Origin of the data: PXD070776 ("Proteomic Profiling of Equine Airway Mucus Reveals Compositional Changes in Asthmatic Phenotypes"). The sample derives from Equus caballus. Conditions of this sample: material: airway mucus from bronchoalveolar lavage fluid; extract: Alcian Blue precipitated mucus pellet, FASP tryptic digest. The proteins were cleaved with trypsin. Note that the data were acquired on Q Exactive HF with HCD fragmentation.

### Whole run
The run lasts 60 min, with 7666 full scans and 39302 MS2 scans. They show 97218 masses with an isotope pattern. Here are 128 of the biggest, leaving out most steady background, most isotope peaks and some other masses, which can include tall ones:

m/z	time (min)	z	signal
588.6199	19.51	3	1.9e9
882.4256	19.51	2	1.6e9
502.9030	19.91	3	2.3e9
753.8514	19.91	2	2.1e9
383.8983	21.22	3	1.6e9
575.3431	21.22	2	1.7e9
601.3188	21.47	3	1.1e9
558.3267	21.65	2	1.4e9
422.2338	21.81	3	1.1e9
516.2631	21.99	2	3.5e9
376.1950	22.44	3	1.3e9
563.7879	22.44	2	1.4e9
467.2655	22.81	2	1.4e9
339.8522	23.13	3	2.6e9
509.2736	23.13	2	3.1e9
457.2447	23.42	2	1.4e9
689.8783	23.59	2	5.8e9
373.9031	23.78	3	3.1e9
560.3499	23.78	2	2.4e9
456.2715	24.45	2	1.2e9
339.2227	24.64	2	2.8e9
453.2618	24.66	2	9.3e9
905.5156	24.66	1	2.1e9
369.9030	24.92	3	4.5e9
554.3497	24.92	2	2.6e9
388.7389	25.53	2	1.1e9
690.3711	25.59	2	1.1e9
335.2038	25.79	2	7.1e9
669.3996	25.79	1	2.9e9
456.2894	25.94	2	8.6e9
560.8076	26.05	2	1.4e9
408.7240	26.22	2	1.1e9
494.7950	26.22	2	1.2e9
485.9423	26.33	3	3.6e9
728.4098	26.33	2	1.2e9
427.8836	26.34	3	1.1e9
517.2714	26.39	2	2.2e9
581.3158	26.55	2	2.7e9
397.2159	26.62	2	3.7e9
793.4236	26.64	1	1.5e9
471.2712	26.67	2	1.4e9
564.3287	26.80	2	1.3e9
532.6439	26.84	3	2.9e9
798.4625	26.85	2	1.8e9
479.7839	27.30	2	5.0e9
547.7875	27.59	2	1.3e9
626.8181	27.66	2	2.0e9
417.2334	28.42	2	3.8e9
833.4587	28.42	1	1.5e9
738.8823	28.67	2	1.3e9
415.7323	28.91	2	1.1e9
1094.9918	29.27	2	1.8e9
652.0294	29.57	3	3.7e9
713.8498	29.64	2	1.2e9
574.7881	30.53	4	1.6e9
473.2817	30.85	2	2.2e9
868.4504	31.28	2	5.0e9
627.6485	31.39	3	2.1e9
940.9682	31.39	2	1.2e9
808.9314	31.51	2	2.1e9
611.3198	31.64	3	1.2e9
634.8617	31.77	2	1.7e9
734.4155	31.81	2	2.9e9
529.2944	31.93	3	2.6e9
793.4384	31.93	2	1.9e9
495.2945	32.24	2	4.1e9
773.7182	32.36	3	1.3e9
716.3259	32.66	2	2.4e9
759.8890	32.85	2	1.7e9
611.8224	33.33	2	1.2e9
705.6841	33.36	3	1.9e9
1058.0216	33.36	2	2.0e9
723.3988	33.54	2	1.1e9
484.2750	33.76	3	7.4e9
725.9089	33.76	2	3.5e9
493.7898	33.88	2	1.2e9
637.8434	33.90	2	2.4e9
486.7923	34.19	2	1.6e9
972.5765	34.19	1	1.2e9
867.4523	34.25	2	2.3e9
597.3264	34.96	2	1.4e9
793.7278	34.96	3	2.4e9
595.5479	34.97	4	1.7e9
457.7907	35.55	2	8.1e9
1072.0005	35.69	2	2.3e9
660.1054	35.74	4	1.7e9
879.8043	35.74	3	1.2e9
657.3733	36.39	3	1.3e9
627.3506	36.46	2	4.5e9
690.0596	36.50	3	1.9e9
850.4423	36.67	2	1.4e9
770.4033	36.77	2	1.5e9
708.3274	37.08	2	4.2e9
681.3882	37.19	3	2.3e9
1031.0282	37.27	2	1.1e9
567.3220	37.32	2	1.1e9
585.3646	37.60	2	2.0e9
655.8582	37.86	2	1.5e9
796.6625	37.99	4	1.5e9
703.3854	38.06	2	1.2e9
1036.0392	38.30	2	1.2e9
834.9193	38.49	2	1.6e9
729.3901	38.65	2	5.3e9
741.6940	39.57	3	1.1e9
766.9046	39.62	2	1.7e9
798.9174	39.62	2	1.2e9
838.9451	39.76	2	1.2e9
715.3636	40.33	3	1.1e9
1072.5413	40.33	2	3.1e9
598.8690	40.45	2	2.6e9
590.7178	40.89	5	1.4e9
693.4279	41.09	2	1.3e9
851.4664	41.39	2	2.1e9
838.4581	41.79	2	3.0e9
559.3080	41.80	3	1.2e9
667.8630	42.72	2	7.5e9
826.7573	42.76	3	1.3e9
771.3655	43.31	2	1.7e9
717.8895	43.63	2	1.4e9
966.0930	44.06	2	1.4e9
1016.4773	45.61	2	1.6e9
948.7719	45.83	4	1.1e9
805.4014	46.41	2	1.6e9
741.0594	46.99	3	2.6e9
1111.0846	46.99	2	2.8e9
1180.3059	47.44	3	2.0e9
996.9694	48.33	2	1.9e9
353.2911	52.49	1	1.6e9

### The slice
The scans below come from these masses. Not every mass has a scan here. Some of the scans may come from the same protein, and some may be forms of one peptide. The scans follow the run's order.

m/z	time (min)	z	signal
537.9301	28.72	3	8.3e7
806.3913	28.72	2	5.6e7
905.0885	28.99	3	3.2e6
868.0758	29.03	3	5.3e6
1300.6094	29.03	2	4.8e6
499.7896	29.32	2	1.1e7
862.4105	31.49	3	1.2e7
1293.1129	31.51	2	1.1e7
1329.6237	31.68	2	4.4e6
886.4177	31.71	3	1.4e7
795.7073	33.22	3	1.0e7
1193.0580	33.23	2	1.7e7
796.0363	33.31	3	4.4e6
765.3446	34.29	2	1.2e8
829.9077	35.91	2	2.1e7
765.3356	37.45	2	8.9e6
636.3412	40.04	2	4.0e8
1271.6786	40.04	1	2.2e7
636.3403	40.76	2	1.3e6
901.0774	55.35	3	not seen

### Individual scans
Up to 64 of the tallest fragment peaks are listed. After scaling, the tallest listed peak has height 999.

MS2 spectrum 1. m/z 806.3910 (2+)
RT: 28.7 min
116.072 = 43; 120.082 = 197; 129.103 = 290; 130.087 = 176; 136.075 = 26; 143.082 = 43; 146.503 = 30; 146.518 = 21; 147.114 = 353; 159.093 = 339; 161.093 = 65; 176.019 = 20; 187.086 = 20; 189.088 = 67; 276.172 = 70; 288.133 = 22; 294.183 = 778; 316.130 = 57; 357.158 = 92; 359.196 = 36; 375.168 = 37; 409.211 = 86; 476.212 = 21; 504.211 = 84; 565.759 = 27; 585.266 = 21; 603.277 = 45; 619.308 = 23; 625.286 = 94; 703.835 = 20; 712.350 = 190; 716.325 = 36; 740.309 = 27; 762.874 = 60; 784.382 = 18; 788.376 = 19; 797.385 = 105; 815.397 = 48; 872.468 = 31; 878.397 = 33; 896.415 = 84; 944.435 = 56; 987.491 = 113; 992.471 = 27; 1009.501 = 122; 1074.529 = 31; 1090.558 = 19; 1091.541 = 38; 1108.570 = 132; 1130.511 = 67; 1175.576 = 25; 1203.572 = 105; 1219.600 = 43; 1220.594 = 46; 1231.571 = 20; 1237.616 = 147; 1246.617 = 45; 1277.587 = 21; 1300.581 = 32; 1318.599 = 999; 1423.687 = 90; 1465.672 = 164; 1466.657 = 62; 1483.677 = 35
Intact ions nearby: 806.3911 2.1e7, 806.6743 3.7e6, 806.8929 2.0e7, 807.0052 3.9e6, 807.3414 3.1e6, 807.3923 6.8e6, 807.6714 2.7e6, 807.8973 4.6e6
Suggested sequence: STWEVIRDSEDFK (confident)
From: Calcium-activated chloride channel regulator 1 (CLCA1, Q2TU62)
Marked peaks: 147.114 [y1], 294.183 [y2], 409.211 [y3], 625.286 [y5], 740.309 [y6], 896.415 [y7], 1009.501 [y8], 1108.570 [y9], 1237.616 [y10], 619.308 [y10^2+], 1423.687 [y11], 712.350 [y11^2+], 762.874 [y12^2+], 189.088 [b2], 375.168 [b3], 504.211 [b4], 603.277 [b5], 872.468 [b7], 987.491 [b8], 1074.529 [b9], 1203.572 [b10], 1318.599 [b11], 1465.672 [b12], 129.103 [y1-H2O], 130.087 [y1-NH3], 276.172 [y2-H2O], 992.471 [y8-NH3], 1090.558 [y9-H2O], 1091.541 [y9-NH3], 1219.600 [y10-H2O], 1220.594 [y10-NH3], 703.835 [y11-NH3^2+], 357.158 [b3-H2O], 585.266 [b5-H2O], 1300.581 [b11-H2O], 161.093 [a2], 1175.576 [a10], 797.385 [parent-H2O^2+], 288.133 [internal TW], 316.130 [internal WE], 120.082 [Imm-F], 159.093 [Imm-W]

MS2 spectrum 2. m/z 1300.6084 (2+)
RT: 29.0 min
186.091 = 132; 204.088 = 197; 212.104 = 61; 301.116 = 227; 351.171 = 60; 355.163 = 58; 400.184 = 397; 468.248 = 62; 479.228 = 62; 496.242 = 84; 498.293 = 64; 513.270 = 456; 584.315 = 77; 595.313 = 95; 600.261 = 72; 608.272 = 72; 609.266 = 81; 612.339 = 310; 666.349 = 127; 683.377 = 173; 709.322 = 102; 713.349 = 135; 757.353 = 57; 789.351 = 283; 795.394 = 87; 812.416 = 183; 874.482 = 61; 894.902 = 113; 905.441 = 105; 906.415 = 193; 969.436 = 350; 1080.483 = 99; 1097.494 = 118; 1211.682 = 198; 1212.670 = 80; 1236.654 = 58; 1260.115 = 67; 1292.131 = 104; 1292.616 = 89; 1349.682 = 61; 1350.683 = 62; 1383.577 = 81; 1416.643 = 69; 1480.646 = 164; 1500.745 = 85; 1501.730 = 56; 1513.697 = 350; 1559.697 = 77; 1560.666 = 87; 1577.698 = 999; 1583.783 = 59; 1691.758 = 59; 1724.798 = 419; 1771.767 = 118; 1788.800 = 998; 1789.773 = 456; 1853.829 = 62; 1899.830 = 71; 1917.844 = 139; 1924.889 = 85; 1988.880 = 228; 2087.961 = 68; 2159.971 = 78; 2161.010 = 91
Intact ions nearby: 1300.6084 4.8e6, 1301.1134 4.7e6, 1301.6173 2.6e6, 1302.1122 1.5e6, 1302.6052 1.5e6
Suggested sequence: NADVLVAEPNPPGNDQPYTEQM[+15.9949]GK (confident)
From: Calcium-activated chloride channel regulator 1 (CLCA1, Q2TU62)
Marked peaks: 351.171 [y3], 479.228 [y4], 608.272 [y5], 709.322 [y6], 969.436 [y8], 1097.494 [y9], 1383.577 [y12], 1480.646 [y13], 1577.698 [y14], 789.351 [y14^2+], 1691.758 [y15], 1788.800 [y16], 894.902 [y16^2+], 1917.844 [y17], 1988.880 [y18], 2087.961 [y19], 186.091 [b2], 301.116 [b3], 400.184 [b4], 513.270 [b5], 612.339 [b6], 683.377 [b7], 812.416 [b8], 905.441 [y8-CH4SO], 1080.483 [y9-NH3], 1416.643 [y13-CH4SO], 1513.697 [y14-CH4SO], 1559.697 [y14-H2O], 1560.666 [y14-NH3], 757.353 [y14-CH4SO^2+], 1724.798 [y16-CH4SO], 1771.767 [y16-NH3], 1853.829 [y17-CH4SO], 1899.830 [y17-H2O], 1924.889 [y18-CH4SO], 496.242 [b5-NH3], 595.313 [b6-NH3], 666.349 [b7-NH3], 795.394 [b8-NH3], 212.104 [internal PN], 609.266 [internal PPGNDQ]

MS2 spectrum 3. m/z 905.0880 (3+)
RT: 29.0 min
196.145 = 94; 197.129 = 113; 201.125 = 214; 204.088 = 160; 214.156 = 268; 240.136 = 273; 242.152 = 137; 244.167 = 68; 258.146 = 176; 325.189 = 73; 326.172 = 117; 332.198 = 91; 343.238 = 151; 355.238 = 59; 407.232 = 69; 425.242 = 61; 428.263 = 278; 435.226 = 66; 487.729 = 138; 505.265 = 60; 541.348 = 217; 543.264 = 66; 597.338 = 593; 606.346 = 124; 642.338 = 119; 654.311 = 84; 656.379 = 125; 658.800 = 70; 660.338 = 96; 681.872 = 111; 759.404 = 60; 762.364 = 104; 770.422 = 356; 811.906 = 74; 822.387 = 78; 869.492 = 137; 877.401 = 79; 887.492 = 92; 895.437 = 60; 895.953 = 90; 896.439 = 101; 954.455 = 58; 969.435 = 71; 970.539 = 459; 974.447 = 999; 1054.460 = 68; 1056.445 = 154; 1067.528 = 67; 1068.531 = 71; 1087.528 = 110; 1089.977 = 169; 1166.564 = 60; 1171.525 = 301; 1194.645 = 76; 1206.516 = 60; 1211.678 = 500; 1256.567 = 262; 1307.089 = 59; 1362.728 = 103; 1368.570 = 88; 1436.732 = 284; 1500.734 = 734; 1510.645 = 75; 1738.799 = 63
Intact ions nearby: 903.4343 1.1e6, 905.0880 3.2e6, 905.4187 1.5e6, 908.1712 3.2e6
Suggested sequence: DRVTGLYAQEC[+57.0215]E[+57.0215]FIPDEQQTEK (unlikely); DRVTGLYAQE[+57.0215]C[+57.0215]EFIPDEQQTEK (unlikely)
Same sequence; the site is what is uncertain.
From: Calcium-activated chloride channel regulator 1 (CLCA1, Q2TU62), if the peptide is right
Marked peaks for the leading candidate: 505.265 [y4], 762.364 [y6], 877.401 [y7], 974.447 [y8], 487.729 [y8^2+], 1087.528 [y9], 258.146 [y2-H2O]

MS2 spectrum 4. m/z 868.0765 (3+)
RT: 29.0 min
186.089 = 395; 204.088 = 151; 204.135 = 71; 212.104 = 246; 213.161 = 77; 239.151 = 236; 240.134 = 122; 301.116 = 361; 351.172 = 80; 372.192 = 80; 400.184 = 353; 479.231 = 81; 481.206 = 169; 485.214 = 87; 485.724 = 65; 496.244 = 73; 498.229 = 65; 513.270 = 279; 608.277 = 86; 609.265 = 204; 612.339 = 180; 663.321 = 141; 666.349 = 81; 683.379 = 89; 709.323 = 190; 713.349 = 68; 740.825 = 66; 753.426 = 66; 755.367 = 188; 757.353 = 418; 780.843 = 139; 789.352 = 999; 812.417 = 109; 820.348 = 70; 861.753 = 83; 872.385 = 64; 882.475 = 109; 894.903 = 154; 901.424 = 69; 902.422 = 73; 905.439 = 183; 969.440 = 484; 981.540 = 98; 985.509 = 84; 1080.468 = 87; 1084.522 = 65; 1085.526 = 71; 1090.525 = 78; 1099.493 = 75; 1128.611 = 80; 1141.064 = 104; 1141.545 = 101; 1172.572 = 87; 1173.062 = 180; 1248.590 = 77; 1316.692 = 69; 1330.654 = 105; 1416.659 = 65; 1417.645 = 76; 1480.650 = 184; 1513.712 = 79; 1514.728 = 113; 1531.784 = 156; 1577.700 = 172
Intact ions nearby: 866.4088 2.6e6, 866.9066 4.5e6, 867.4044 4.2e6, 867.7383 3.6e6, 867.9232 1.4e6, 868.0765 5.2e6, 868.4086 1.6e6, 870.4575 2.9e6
Suggested sequence: NADVLVAEPNPPGNDQPYTEQM[+15.9949]GK via the M+2 peak (confident)
From: Calcium-activated chloride channel regulator 1 (CLCA1, Q2TU62)
Marked peaks: 204.135 [y2], 351.172 [y3], 479.231 [y4], 608.277 [y5], 709.323 [y6], 872.385 [y7], 969.440 [y8], 1480.650 [y13], 740.825 [y13^2+], 1577.700 [y14], 789.352 [y14^2+], 894.903 [y16^2+], 186.089 [b2], 301.116 [b3], 400.184 [b4], 513.270 [b5], 612.339 [b6], 683.379 [b7], 812.417 [b8], 905.439 [y8-CH4SO], 1080.468 [y9-NH3], 757.353 [y14-CH4SO^2+], 780.843 [y14-NH3^2+], 1141.545 [y21-H2O^2+], 496.244 [b5-NH3], 666.349 [b7-NH3], 372.192 [a4], 212.104 [internal PN], 213.161 [internal VL], 481.206 [internal PPGND], 609.265 [internal PPGNDQ]

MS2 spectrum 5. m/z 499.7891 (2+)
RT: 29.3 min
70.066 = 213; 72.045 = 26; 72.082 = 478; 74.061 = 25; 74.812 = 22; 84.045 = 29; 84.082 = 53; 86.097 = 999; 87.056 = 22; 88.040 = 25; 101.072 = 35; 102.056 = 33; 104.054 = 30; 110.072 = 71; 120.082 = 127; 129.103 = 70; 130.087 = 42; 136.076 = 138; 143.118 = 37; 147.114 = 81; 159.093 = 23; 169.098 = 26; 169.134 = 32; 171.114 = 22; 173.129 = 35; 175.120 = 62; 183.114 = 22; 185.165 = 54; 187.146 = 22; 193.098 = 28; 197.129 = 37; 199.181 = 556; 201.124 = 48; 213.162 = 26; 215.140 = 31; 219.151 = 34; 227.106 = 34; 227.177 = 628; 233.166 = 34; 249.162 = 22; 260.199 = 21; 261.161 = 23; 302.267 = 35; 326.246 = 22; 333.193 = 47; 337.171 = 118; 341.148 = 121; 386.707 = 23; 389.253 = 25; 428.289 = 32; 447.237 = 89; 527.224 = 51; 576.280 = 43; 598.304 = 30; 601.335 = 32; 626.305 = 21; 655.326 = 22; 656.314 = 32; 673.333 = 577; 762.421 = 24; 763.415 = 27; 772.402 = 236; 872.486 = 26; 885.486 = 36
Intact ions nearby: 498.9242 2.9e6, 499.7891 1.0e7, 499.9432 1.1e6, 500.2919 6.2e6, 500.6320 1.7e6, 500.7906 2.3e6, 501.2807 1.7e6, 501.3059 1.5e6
Suggested sequence: ILVPENWK (confident)
From: Calcium-activated chloride channel regulator 1 (CLCA1, Q2TU62)
Marked peaks: 147.114 [y1], 333.193 [y2], 447.237 [y3], 576.280 [y4], 673.333 [y5], 337.171 [y5^2+], 772.402 [y6], 386.707 [y6^2+], 885.486 [y7], 227.177 [b2], 326.246 [b3], 129.103 [y1-H2O], 130.087 [y1-NH3], 655.326 [y5-H2O], 199.181 [a2], 169.134 [internal VP-CO], 185.165 [internal LV-CO], 197.129 [internal VP], 213.162 [internal LV], 227.106 [internal PE], 341.148 [internal PEN], 527.224 [internal PENW], 70.066 [Imm-P], 72.082 [Imm-V], 84.045 [Imm-E-H2O], 84.082 [Imm-K-NH3], 86.097 [Imm-L/I], 87.056 [Imm-N], 102.056 [Imm-E], 159.093 [Imm-W]

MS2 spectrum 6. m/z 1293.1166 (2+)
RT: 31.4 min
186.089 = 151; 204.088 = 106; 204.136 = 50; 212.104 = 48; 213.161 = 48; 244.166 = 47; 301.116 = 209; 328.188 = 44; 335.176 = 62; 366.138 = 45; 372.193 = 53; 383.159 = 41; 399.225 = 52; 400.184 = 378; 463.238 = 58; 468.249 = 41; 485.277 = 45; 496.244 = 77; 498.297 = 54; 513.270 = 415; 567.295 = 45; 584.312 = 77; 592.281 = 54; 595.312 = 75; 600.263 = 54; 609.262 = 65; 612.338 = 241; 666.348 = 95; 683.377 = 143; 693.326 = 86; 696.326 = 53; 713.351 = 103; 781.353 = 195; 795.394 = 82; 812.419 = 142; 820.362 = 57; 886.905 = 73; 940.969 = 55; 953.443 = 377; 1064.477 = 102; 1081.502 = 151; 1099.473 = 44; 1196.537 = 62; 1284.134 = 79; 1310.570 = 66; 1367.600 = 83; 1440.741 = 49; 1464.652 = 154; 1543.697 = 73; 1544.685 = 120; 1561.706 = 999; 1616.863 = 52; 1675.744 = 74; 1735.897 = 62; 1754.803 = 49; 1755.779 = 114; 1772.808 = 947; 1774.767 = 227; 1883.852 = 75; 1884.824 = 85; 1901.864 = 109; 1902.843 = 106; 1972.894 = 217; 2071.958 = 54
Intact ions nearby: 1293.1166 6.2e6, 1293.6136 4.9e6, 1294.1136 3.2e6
Suggested sequence: NADVLVAEPNPPGNDQPYTEQMGK via the M+1 peak (confident)
From: Calcium-activated chloride channel regulator 1 (CLCA1, Q2TU62)
Marked peaks: 204.136 [y2], 335.176 [y3], 463.238 [y4], 592.281 [y5], 693.326 [y6], 953.443 [y8], 1081.502 [y9], 1196.537 [y10], 1310.570 [y11], 1367.600 [y12], 1464.652 [y13], 1561.706 [y14], 781.353 [y14^2+], 1675.744 [y15], 1772.808 [y16], 886.905 [y16^2+], 1901.864 [y17], 1972.894 [y18], 2071.958 [y19], 186.089 [b2], 301.116 [b3], 400.184 [b4], 513.270 [b5], 612.338 [b6], 683.377 [b7], 812.419 [b8], 1064.477 [y9-NH3], 1543.697 [y14-H2O], 1544.685 [y14-NH3], 1754.803 [y16-H2O], 1755.779 [y16-NH3], 1883.852 [y17-H2O], 1884.824 [y17-NH3], 383.159 [b4-NH3], 496.244 [b5-NH3], 595.312 [b6-NH3], 666.348 [b7-NH3], 795.394 [b8-NH3], 372.193 [a4], 485.277 [a5], 212.104 [internal PN], 213.161 [internal VL], 328.188 [internal DVL], 399.225 [internal ADVL]

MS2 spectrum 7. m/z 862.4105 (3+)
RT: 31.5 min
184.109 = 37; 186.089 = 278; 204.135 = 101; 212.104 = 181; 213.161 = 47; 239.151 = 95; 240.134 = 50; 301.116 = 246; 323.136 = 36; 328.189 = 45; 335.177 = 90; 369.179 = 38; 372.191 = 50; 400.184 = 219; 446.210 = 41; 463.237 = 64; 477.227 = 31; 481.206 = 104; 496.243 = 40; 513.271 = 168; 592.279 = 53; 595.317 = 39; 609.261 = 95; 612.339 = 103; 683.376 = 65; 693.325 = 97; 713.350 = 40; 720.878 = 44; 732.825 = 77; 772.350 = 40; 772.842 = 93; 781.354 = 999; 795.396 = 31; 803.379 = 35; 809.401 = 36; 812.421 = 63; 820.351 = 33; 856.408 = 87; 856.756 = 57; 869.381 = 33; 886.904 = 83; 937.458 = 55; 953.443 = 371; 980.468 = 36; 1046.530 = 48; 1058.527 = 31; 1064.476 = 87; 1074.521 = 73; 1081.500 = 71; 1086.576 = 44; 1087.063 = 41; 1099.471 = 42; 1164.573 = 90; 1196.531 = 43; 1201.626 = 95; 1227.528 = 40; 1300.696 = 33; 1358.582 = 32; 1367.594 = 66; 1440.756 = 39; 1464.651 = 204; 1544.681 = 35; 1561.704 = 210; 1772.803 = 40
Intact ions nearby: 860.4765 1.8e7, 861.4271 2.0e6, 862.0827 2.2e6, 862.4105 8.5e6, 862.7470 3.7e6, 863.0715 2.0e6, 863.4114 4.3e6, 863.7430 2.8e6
Suggested sequence: NADVLVAEPNPPGNDQPYTEQMGK via the M+1 peak (confident)
From: Calcium-activated chloride channel regulator 1 (CLCA1, Q2TU62)
Marked peaks: 204.135 [y2], 335.177 [y3], 463.237 [y4], 592.279 [y5], 693.325 [y6], 953.443 [y8], 477.227 [y8^2+], 1081.500 [y9], 1196.531 [y10], 1367.594 [y12], 1464.651 [y13], 732.825 [y13^2+], 1561.704 [y14], 781.354 [y14^2+], 1772.803 [y16], 886.904 [y16^2+], 186.089 [b2], 301.116 [b3], 400.184 [b4], 513.271 [b5], 612.339 [b6], 683.376 [b7], 812.421 [b8], 446.210 [y4-NH3], 1064.476 [y9-NH3], 1544.681 [y14-NH3], 772.350 [y14-H2O^2+], 772.842 [y14-NH3^2+], 496.243 [b5-NH3], 595.317 [b6-NH3], 795.396 [b8-NH3], 372.191 [a4], 856.408 [parent-NH3^3+], 184.109 [internal PN-CO], 212.104 [internal PN], 213.161 [internal VL], 328.189 [internal DVL], 481.206 [internal PPGND]

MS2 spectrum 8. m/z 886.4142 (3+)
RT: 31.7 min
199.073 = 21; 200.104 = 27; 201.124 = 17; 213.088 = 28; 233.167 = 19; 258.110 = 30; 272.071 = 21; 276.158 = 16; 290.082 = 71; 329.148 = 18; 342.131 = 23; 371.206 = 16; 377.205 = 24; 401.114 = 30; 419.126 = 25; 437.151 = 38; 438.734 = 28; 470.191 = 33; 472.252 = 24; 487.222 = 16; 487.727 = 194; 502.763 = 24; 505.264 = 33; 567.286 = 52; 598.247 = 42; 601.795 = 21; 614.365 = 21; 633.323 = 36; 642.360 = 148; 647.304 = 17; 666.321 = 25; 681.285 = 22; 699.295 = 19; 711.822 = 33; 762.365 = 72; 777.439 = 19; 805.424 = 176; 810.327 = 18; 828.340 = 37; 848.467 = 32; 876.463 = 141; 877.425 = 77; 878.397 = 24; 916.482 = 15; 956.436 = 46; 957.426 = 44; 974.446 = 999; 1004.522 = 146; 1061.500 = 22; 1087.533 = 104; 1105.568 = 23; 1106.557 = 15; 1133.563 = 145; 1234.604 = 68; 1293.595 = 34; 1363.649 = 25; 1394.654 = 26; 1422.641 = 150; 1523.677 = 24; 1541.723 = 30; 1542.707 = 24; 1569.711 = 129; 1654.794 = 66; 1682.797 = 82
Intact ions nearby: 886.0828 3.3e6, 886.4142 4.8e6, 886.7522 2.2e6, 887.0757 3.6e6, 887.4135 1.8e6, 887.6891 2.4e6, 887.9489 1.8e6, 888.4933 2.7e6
Suggested sequence: DRVTGLYAQEC[+57.0215]EFIPDEQQTEK via the M+1 peak (confident)
From: Calcium-activated chloride channel regulator 1 (CLCA1, Q2TU62)
Marked peaks: 276.158 [y2], 377.205 [y3], 505.264 [y4], 633.323 [y5], 762.365 [y6], 974.446 [y8], 487.727 [y8^2+], 1087.533 [y9], 1234.604 [y10], 1363.649 [y11], 1523.677 [y12], 371.206 [b3], 472.252 [b4], 642.360 [b6], 805.424 [b7], 876.463 [b8], 438.734 [b8^2+], 1004.522 [b9], 502.763 [b9^2+], 1133.563 [b10], 567.286 [b10^2+], 1293.595 [b11], 647.304 [b11^2+], 1422.641 [b12], 711.822 [b12^2+], 1569.711 [b13], 1682.797 [b14], 956.436 [y8-H2O], 957.426 [y8-NH3], 614.365 [a6], 848.467 [a8], 1105.568 [a10], 1541.723 [a13], 1654.794 [a14], 200.104 [internal AQ], 201.124 [internal VT], 213.088 [internal PD], 258.110 [internal QE], 272.071 [internal EC[+57.0215]-H2O], 290.082 [internal EC[+57.0215]], 329.148 [internal AQE], 342.131 [internal PDE], 401.114 [internal EC[+57.0215]E-H2O], 419.126 [internal EC[+57.0215]E], 437.151 [internal C[+57.0215]EF], 470.191 [internal PDEQ], 598.247 [internal PDEQQ], 699.295 [internal PDEQQT]

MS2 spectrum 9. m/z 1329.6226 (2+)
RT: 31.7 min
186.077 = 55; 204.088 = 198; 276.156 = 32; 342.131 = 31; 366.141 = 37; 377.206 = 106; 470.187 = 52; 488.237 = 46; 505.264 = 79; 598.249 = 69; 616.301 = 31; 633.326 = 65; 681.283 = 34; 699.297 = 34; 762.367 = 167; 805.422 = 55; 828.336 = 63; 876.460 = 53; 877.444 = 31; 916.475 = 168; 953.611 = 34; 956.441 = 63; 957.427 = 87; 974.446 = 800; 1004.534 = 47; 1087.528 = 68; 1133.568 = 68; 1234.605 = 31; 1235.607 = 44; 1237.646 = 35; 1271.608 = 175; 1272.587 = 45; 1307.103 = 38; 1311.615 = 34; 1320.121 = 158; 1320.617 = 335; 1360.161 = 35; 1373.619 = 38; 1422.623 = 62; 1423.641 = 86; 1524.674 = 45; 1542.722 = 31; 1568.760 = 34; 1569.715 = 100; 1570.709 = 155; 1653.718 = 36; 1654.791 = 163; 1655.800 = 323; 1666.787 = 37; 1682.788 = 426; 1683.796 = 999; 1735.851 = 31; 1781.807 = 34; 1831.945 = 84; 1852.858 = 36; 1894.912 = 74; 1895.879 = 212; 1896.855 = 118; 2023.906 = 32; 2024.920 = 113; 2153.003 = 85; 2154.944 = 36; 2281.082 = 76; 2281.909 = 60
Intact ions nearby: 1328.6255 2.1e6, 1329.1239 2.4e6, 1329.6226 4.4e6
Suggested sequence: DRVTGLYAQEC[+57.0215]EFIPDEQQTEK via the M+2 peak (confident)
From: Calcium-activated chloride channel regulator 1 (CLCA1, Q2TU62)
Marked peaks: 276.156 [y2], 377.206 [y3], 505.264 [y4], 633.326 [y5], 762.367 [y6], 974.446 [y8], 1087.528 [y9], 1234.605 [y10], 805.422 [b7], 876.460 [b8], 1004.534 [b9], 1133.568 [b10], 1422.623 [b12], 1569.715 [b13], 1682.788 [b14], 2023.906 [b17], 488.237 [y4-NH3], 616.301 [y5-NH3], 956.441 [y8-H2O], 957.427 [y8-NH3], 1654.791 [a14], 1320.121 [parent-NH3^2+], 342.131 [internal PDE], 470.187 [internal PDEQ], 598.249 [internal PDEQQ], 699.297 [internal PDEQQT], 1235.607 [y10 iso1], 1320.617 [parent-NH3^2+ iso1], 1570.709 [b13 iso1], 1655.800 [a14 iso1], 1683.796 [b14 iso1], 2024.920 [b17 iso1]

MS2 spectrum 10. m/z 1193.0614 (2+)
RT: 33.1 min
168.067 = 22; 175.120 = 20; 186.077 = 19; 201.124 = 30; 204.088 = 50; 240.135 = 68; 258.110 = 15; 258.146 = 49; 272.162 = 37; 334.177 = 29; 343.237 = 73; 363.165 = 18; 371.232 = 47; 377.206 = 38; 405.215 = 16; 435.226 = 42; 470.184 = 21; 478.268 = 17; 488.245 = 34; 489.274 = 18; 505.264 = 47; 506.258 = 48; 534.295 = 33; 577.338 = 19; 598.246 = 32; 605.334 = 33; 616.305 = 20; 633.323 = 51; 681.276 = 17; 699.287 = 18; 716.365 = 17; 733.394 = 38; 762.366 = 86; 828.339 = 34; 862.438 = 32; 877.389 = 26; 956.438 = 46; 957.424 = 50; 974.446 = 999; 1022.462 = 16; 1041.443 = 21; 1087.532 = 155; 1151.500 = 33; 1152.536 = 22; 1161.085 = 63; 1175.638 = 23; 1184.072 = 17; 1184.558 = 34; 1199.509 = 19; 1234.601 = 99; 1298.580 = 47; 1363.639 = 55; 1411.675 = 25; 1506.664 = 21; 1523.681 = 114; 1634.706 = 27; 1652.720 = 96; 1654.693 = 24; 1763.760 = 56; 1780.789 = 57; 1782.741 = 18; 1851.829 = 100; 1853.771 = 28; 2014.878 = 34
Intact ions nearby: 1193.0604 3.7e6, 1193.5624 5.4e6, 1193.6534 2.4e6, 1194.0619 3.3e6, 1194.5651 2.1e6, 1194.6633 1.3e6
Suggested sequence: VTGLYAQEC[+57.0215]EFIPDEQQTEK (confident)
From: Calcium-activated chloride channel regulator 1 (CLCA1, Q2TU62)
Marked peaks: 377.206 [y3], 505.264 [y4], 633.323 [y5], 762.366 [y6], 877.389 [y7], 974.446 [y8], 1087.532 [y9], 1234.601 [y10], 1363.639 [y11], 1523.681 [y12], 1652.720 [y13], 1780.789 [y14], 1851.829 [y15], 2014.878 [y16], 201.124 [b2], 258.146 [b3], 371.232 [b4], 534.295 [b5], 605.334 [b6], 733.394 [b7], 862.438 [b8], 1022.462 [b9], 1151.500 [b10], 1298.580 [b11], 1411.675 [b12], 488.245 [y4-NH3], 616.305 [y5-NH3], 956.438 [y8-H2O], 957.424 [y8-NH3], 1506.664 [y12-NH3], 1634.706 [y13-H2O], 1763.760 [y14-NH3], 240.135 [b3-H2O], 716.365 [b7-NH3], 343.237 [a4], 577.338 [a6], 258.110 [internal QE], 272.162 [internal TGL], 334.177 [internal GLY], 405.215 [internal GLYA], 435.226 [internal TGLY], 598.246 [internal PDEQQ]

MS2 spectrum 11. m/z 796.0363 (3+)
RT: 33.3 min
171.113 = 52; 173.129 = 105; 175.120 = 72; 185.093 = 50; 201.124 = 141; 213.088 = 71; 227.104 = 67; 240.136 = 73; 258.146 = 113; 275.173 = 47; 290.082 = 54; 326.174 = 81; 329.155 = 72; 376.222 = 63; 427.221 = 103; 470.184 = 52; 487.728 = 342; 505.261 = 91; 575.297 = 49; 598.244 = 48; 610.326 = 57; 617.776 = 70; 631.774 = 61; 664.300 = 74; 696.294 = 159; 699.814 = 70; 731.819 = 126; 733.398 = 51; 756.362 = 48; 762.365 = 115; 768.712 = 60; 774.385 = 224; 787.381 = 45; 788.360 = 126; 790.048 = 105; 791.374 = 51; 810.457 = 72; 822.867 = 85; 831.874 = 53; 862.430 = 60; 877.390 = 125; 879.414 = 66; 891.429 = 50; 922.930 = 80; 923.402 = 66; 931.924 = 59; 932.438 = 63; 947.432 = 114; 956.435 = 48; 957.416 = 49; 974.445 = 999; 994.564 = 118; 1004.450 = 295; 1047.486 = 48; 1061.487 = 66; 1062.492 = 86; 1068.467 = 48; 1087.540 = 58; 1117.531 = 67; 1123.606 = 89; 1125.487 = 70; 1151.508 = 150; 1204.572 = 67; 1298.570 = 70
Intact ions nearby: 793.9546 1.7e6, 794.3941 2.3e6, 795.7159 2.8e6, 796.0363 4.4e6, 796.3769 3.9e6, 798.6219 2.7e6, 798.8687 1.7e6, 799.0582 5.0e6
Suggested sequence: VTGLYAQEC[+57.0215]EFIPDEQQTEK via the M+1 peak (confident)
From: Calcium-activated chloride channel regulator 1 (CLCA1, Q2TU62)
Marked peaks: 505.261 [y4], 762.365 [y6], 877.390 [y7], 974.445 [y8], 487.728 [y8^2+], 1087.540 [y9], 201.124 [b2], 258.146 [b3], 733.398 [b7], 862.430 [b8], 1151.508 [b10], 1298.570 [b11], 956.435 [y8-H2O], 957.416 [y8-NH3], 240.136 [b3-H2O], 1004.450 [b9-H2O], 173.129 [a2], 171.113 [internal GL], 185.093 [internal PD-CO], 213.088 [internal PD], 290.082 [internal EC[+57.0215]], 326.174 [internal IPD]

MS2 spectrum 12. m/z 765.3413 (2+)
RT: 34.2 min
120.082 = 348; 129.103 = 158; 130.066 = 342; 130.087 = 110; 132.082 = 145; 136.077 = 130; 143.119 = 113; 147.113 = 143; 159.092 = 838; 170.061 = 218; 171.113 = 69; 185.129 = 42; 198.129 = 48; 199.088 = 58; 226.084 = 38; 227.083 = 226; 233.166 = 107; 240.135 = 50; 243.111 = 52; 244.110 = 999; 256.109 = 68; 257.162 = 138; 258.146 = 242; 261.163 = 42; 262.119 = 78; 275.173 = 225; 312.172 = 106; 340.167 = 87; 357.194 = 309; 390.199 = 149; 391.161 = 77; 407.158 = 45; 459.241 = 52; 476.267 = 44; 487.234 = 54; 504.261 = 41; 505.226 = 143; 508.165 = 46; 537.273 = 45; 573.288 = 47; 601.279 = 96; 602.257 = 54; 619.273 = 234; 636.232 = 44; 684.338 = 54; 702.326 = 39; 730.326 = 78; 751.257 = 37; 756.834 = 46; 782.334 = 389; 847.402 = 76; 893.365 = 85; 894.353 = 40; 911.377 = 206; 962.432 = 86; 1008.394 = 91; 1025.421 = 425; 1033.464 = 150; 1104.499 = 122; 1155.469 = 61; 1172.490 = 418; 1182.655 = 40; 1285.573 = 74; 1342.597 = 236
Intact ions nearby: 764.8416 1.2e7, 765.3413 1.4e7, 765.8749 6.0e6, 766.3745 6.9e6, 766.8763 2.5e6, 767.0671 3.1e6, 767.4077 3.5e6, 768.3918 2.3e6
Suggested sequence: WGLFNEYNDDQK via the M+1 peak (confident)
From: Calcium-activated chloride channel regulator 1 (CLCA1, Q2TU62)
Marked peaks: 147.113 [y1], 275.173 [y2], 390.199 [y3], 505.226 [y4], 619.273 [y5], 782.334 [y6], 911.377 [y7], 1025.421 [y8], 1172.490 [y9], 1285.573 [y10], 1342.597 [y11], 244.110 [b2], 357.194 [b3], 504.261 [b4], 129.103 [y1-H2O], 130.087 [y1-NH3], 257.162 [y2-H2O], 258.146 [y2-NH3], 894.353 [y7-NH3], 1008.394 [y8-NH3], 1155.469 [y9-NH3], 601.279 [b5-NH3], 730.326 [b6-NH3], 476.267 [a4], 143.119 [internal GL-CO], 171.113 [internal GL], 233.166 [internal LF-CO], 261.163 [internal LF], 262.119 [internal FN], 391.161 [internal FNE], 407.158 [internal NEY], 508.165 [internal YNDD], 120.082 [Imm-F], 136.077 [Imm-Y], 159.092 [Imm-W]

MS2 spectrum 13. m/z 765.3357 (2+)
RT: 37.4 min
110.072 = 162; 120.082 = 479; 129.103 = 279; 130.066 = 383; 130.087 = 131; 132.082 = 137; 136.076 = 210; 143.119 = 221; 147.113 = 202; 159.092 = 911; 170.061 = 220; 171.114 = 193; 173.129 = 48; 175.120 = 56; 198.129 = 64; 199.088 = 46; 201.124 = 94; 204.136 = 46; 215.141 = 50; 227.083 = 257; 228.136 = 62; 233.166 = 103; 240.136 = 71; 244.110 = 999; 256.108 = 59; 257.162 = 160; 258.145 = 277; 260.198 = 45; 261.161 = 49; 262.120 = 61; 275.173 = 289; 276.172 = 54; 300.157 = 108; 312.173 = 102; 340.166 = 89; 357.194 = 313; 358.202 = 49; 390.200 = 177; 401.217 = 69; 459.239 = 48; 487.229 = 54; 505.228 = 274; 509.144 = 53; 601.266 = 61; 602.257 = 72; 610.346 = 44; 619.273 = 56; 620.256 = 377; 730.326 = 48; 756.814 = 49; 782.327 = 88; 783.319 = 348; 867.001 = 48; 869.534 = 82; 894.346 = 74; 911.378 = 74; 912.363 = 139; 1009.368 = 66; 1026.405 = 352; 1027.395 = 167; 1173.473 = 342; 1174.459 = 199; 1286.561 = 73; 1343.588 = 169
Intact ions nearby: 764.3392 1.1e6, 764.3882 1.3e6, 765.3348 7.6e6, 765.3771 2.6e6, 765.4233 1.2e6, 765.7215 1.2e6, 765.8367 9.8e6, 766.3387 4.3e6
Suggested sequence: WGLFNEYN[+0.9840]DDQK (probable)
From: Calcium-activated chloride channel regulator 1 (CLCA1, Q2TU62)
Marked peaks: 147.113 [y1], 275.173 [y2], 390.200 [y3], 505.228 [y4], 620.256 [y5], 783.319 [y6], 912.363 [y7], 1026.405 [y8], 1173.473 [y9], 1286.561 [y10], 1343.588 [y11], 244.110 [b2], 357.194 [b3], 129.103 [y1-H2O], 130.087 [y1-NH3], 257.162 [y2-H2O], 258.145 [y2-NH3], 894.346 [y7-H2O], 730.326 [b6-NH3], 143.119 [internal GL-CO], 171.114 [internal GL], 233.166 [internal LF-CO], 261.161 [internal LF], 262.120 [internal FN], 120.082 [Imm-F], 136.076 [Imm-Y], 159.092 [Imm-W]

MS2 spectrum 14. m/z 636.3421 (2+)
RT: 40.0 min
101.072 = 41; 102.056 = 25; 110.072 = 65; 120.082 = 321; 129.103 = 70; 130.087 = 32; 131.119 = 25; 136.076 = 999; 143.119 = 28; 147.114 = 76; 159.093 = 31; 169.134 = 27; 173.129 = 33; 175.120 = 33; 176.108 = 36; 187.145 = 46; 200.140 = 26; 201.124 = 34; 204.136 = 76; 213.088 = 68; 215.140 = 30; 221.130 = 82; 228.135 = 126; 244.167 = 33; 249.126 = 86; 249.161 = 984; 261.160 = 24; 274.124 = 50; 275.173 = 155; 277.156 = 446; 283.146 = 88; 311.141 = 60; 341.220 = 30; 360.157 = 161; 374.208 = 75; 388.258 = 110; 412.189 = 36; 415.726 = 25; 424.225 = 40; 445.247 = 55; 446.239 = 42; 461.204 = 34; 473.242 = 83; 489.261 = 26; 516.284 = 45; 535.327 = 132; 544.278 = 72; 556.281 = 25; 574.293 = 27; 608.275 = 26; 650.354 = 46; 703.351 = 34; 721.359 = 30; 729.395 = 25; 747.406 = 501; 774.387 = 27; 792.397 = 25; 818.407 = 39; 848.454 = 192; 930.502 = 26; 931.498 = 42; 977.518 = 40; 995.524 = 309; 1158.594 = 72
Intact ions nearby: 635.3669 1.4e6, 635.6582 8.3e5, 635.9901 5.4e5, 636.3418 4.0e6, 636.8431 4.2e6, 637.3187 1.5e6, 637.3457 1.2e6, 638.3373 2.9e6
Suggested sequence: IYFTPDFLAGK (confident)
From: Calcium-activated chloride channel regulator 1 (CLCA1, Q2TU62)
Marked peaks: 147.114 [y1], 204.136 [y2], 275.173 [y3], 388.258 [y4], 535.327 [y5], 650.354 [y6], 747.406 [y7], 374.208 [y7^2+], 848.454 [y8], 995.524 [y9], 1158.594 [y10], 277.156 [b2], 424.225 [b3], 129.103 [y1-H2O], 130.087 [y1-NH3], 729.395 [y7-H2O], 415.726 [y8-H2O^2+], 977.518 [y9-H2O], 489.261 [y9-H2O^2+], 249.161 [a2], 213.088 [internal PD], 221.130 [internal FT-CO], 249.126 [internal FT], 261.160 [internal FL], 283.146 [internal YF-CO], 311.141 [internal YF], 360.157 [internal PDF], 412.189 [internal YFT], 461.204 [internal FTPD], 473.242 [internal PDFL], 544.278 [internal PDFLA], 120.082 [Imm-F], 136.076 [Imm-Y]

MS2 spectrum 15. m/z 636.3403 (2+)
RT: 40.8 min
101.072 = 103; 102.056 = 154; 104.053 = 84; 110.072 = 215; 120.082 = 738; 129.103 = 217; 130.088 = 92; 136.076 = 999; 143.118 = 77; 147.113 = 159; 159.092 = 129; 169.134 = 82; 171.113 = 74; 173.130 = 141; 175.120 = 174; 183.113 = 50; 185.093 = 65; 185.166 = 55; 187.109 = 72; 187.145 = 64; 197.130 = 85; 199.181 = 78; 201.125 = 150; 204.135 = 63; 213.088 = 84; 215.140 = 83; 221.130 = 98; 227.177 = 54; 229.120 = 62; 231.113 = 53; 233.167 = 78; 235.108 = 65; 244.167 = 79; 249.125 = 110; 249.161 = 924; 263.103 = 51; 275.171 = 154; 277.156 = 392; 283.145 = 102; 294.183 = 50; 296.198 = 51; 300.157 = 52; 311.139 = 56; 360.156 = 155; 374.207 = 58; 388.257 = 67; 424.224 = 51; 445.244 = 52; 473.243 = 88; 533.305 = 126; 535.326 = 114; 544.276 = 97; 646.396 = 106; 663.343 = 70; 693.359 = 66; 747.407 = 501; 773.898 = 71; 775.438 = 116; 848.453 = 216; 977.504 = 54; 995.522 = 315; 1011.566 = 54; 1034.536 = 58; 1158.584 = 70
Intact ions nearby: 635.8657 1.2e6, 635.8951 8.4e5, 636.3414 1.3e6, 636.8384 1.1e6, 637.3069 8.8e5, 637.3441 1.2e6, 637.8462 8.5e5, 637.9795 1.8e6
Same precursor as scan 14. The peaks in common include that scan's y3, y4, y5, y7, y7^2+, y8, y9 and y10.
Suggested sequence: IYFTPDFLAGK (confident)
From: Calcium-activated chloride channel regulator 1 (CLCA1, Q2TU62)
Marked peaks: 147.113 [y1], 204.135 [y2], 275.171 [y3], 388.257 [y4], 535.326 [y5], 747.407 [y7], 374.207 [y7^2+], 848.453 [y8], 995.522 [y9], 1158.584 [y10], 277.156 [b2], 424.224 [b3], 129.103 [y1-H2O], 130.088 [y1-NH3], 187.109 [y2-NH3], 977.504 [y9-H2O], 249.161 [a2], 185.093 [internal PD-CO], 213.088 [internal PD], 221.130 [internal FT-CO], 231.113 [internal FT-H2O], 235.108 [internal DF-CO], 249.125 [internal FT], 263.103 [internal DF], 283.145 [internal YF-CO], 311.139 [internal YF], 360.156 [internal PDF], 473.243 [internal PDFL], 544.276 [internal PDFLA], 120.082 [Imm-F], 136.076 [Imm-Y]

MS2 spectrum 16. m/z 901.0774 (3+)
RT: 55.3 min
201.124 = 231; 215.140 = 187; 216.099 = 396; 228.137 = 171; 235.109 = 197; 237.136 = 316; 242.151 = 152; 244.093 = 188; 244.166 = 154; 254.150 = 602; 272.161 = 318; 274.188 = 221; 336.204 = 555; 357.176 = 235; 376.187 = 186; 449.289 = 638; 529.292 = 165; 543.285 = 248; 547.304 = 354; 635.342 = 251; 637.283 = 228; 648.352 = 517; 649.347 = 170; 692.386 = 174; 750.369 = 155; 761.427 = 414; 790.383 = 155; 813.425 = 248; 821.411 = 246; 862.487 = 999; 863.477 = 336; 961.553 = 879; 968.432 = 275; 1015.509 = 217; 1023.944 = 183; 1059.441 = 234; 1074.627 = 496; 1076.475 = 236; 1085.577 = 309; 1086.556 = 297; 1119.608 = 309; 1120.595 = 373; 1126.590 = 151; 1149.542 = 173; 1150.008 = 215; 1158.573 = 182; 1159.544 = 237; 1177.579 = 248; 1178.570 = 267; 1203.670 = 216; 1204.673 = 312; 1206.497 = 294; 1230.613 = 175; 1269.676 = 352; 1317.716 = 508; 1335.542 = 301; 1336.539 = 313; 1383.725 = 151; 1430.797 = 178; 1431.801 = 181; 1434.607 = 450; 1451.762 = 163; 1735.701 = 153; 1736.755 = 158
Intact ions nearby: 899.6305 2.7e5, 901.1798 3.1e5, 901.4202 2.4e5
Suggested sequence: ASIMFSQ[+0.9840]SIDSVVEFC[+57.0215]TEENHNR (possible); ASIMFSQSIDSVVEFC[+57.0215]TEENHNR via the M+1 peak (possible)
Deamidation and a 13C precursor both add about 1 Da.
From: Calcium-activated chloride channel regulator 1 (CLCA1, Q2TU62)
Marked peaks for the leading candidate: 1059.441 [y8], 1206.497 [y9], 1335.542 [y10], 1434.607 [y11], 968.432 [y16^2+], 1076.475 [y18^2+], 1150.008 [y19^2+], 272.161 [b3], 1023.944 [y17-H2O^2+], 254.150 [b3-H2O], 244.166 [a3], 1336.539 [y10 iso1]

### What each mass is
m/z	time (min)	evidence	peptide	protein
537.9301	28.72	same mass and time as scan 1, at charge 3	STWEVIRDSEDFK	CLCA1
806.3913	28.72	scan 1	STWEVIRDSEDFK	CLCA1
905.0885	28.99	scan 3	DRVTGLYAQEC[+57.0215]E[+57.0215]FIPDEQQTEK (only a guess)	CLCA1, if the peptide is right
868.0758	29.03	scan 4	NADVLVAEPNPPGNDQPYTEQM[+15.9949]GK via the M+2 peak	CLCA1
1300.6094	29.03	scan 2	NADVLVAEPNPPGNDQPYTEQM[+15.9949]GK	CLCA1
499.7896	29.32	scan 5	ILVPENWK	CLCA1
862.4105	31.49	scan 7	NADVLVAEPNPPGNDQPYTEQMGK via the M+1 peak	CLCA1
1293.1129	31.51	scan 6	NADVLVAEPNPPGNDQPYTEQMGK via the M+1 peak	CLCA1
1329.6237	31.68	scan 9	DRVTGLYAQEC[+57.0215]EFIPDEQQTEK via the M+2 peak	CLCA1
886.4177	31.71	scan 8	DRVTGLYAQEC[+57.0215]EFIPDEQQTEK via the M+1 peak	CLCA1
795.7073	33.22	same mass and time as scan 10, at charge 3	VTGLYAQEC[+57.0215]EFIPDEQQTEK	CLCA1
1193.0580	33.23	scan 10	VTGLYAQEC[+57.0215]EFIPDEQQTEK	CLCA1
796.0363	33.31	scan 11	VTGLYAQEC[+57.0215]EFIPDEQQTEK via the M+1 peak	CLCA1
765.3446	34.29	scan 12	WGLFNEYNDDQK via the M+1 peak	CLCA1
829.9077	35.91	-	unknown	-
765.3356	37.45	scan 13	WGLFNEYN[+0.9840]DDQK	CLCA1
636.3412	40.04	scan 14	IYFTPDFLAGK	CLCA1
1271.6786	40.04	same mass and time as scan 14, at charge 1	IYFTPDFLAGK	CLCA1
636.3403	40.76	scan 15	IYFTPDFLAGK	CLCA1
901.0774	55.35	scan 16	ASIMFSQ[+0.9840]SIDSVVEFC[+57.0215]TEENHNR (uncertain)	CLCA1

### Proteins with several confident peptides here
- Scans 1, 2, 4, 5, 6, 7, 8, 9, 10, 11, 12, 13, 14, 15 and 16: 8 peptides of Calcium-activated chloride channel regulator 1 (CLCA1, Q2TU62). These scans cover residues 79-86, 101-124, 132-142, 163-174, 213-257 and 271-283 of its 913 residues. Scan 3 may belong here too.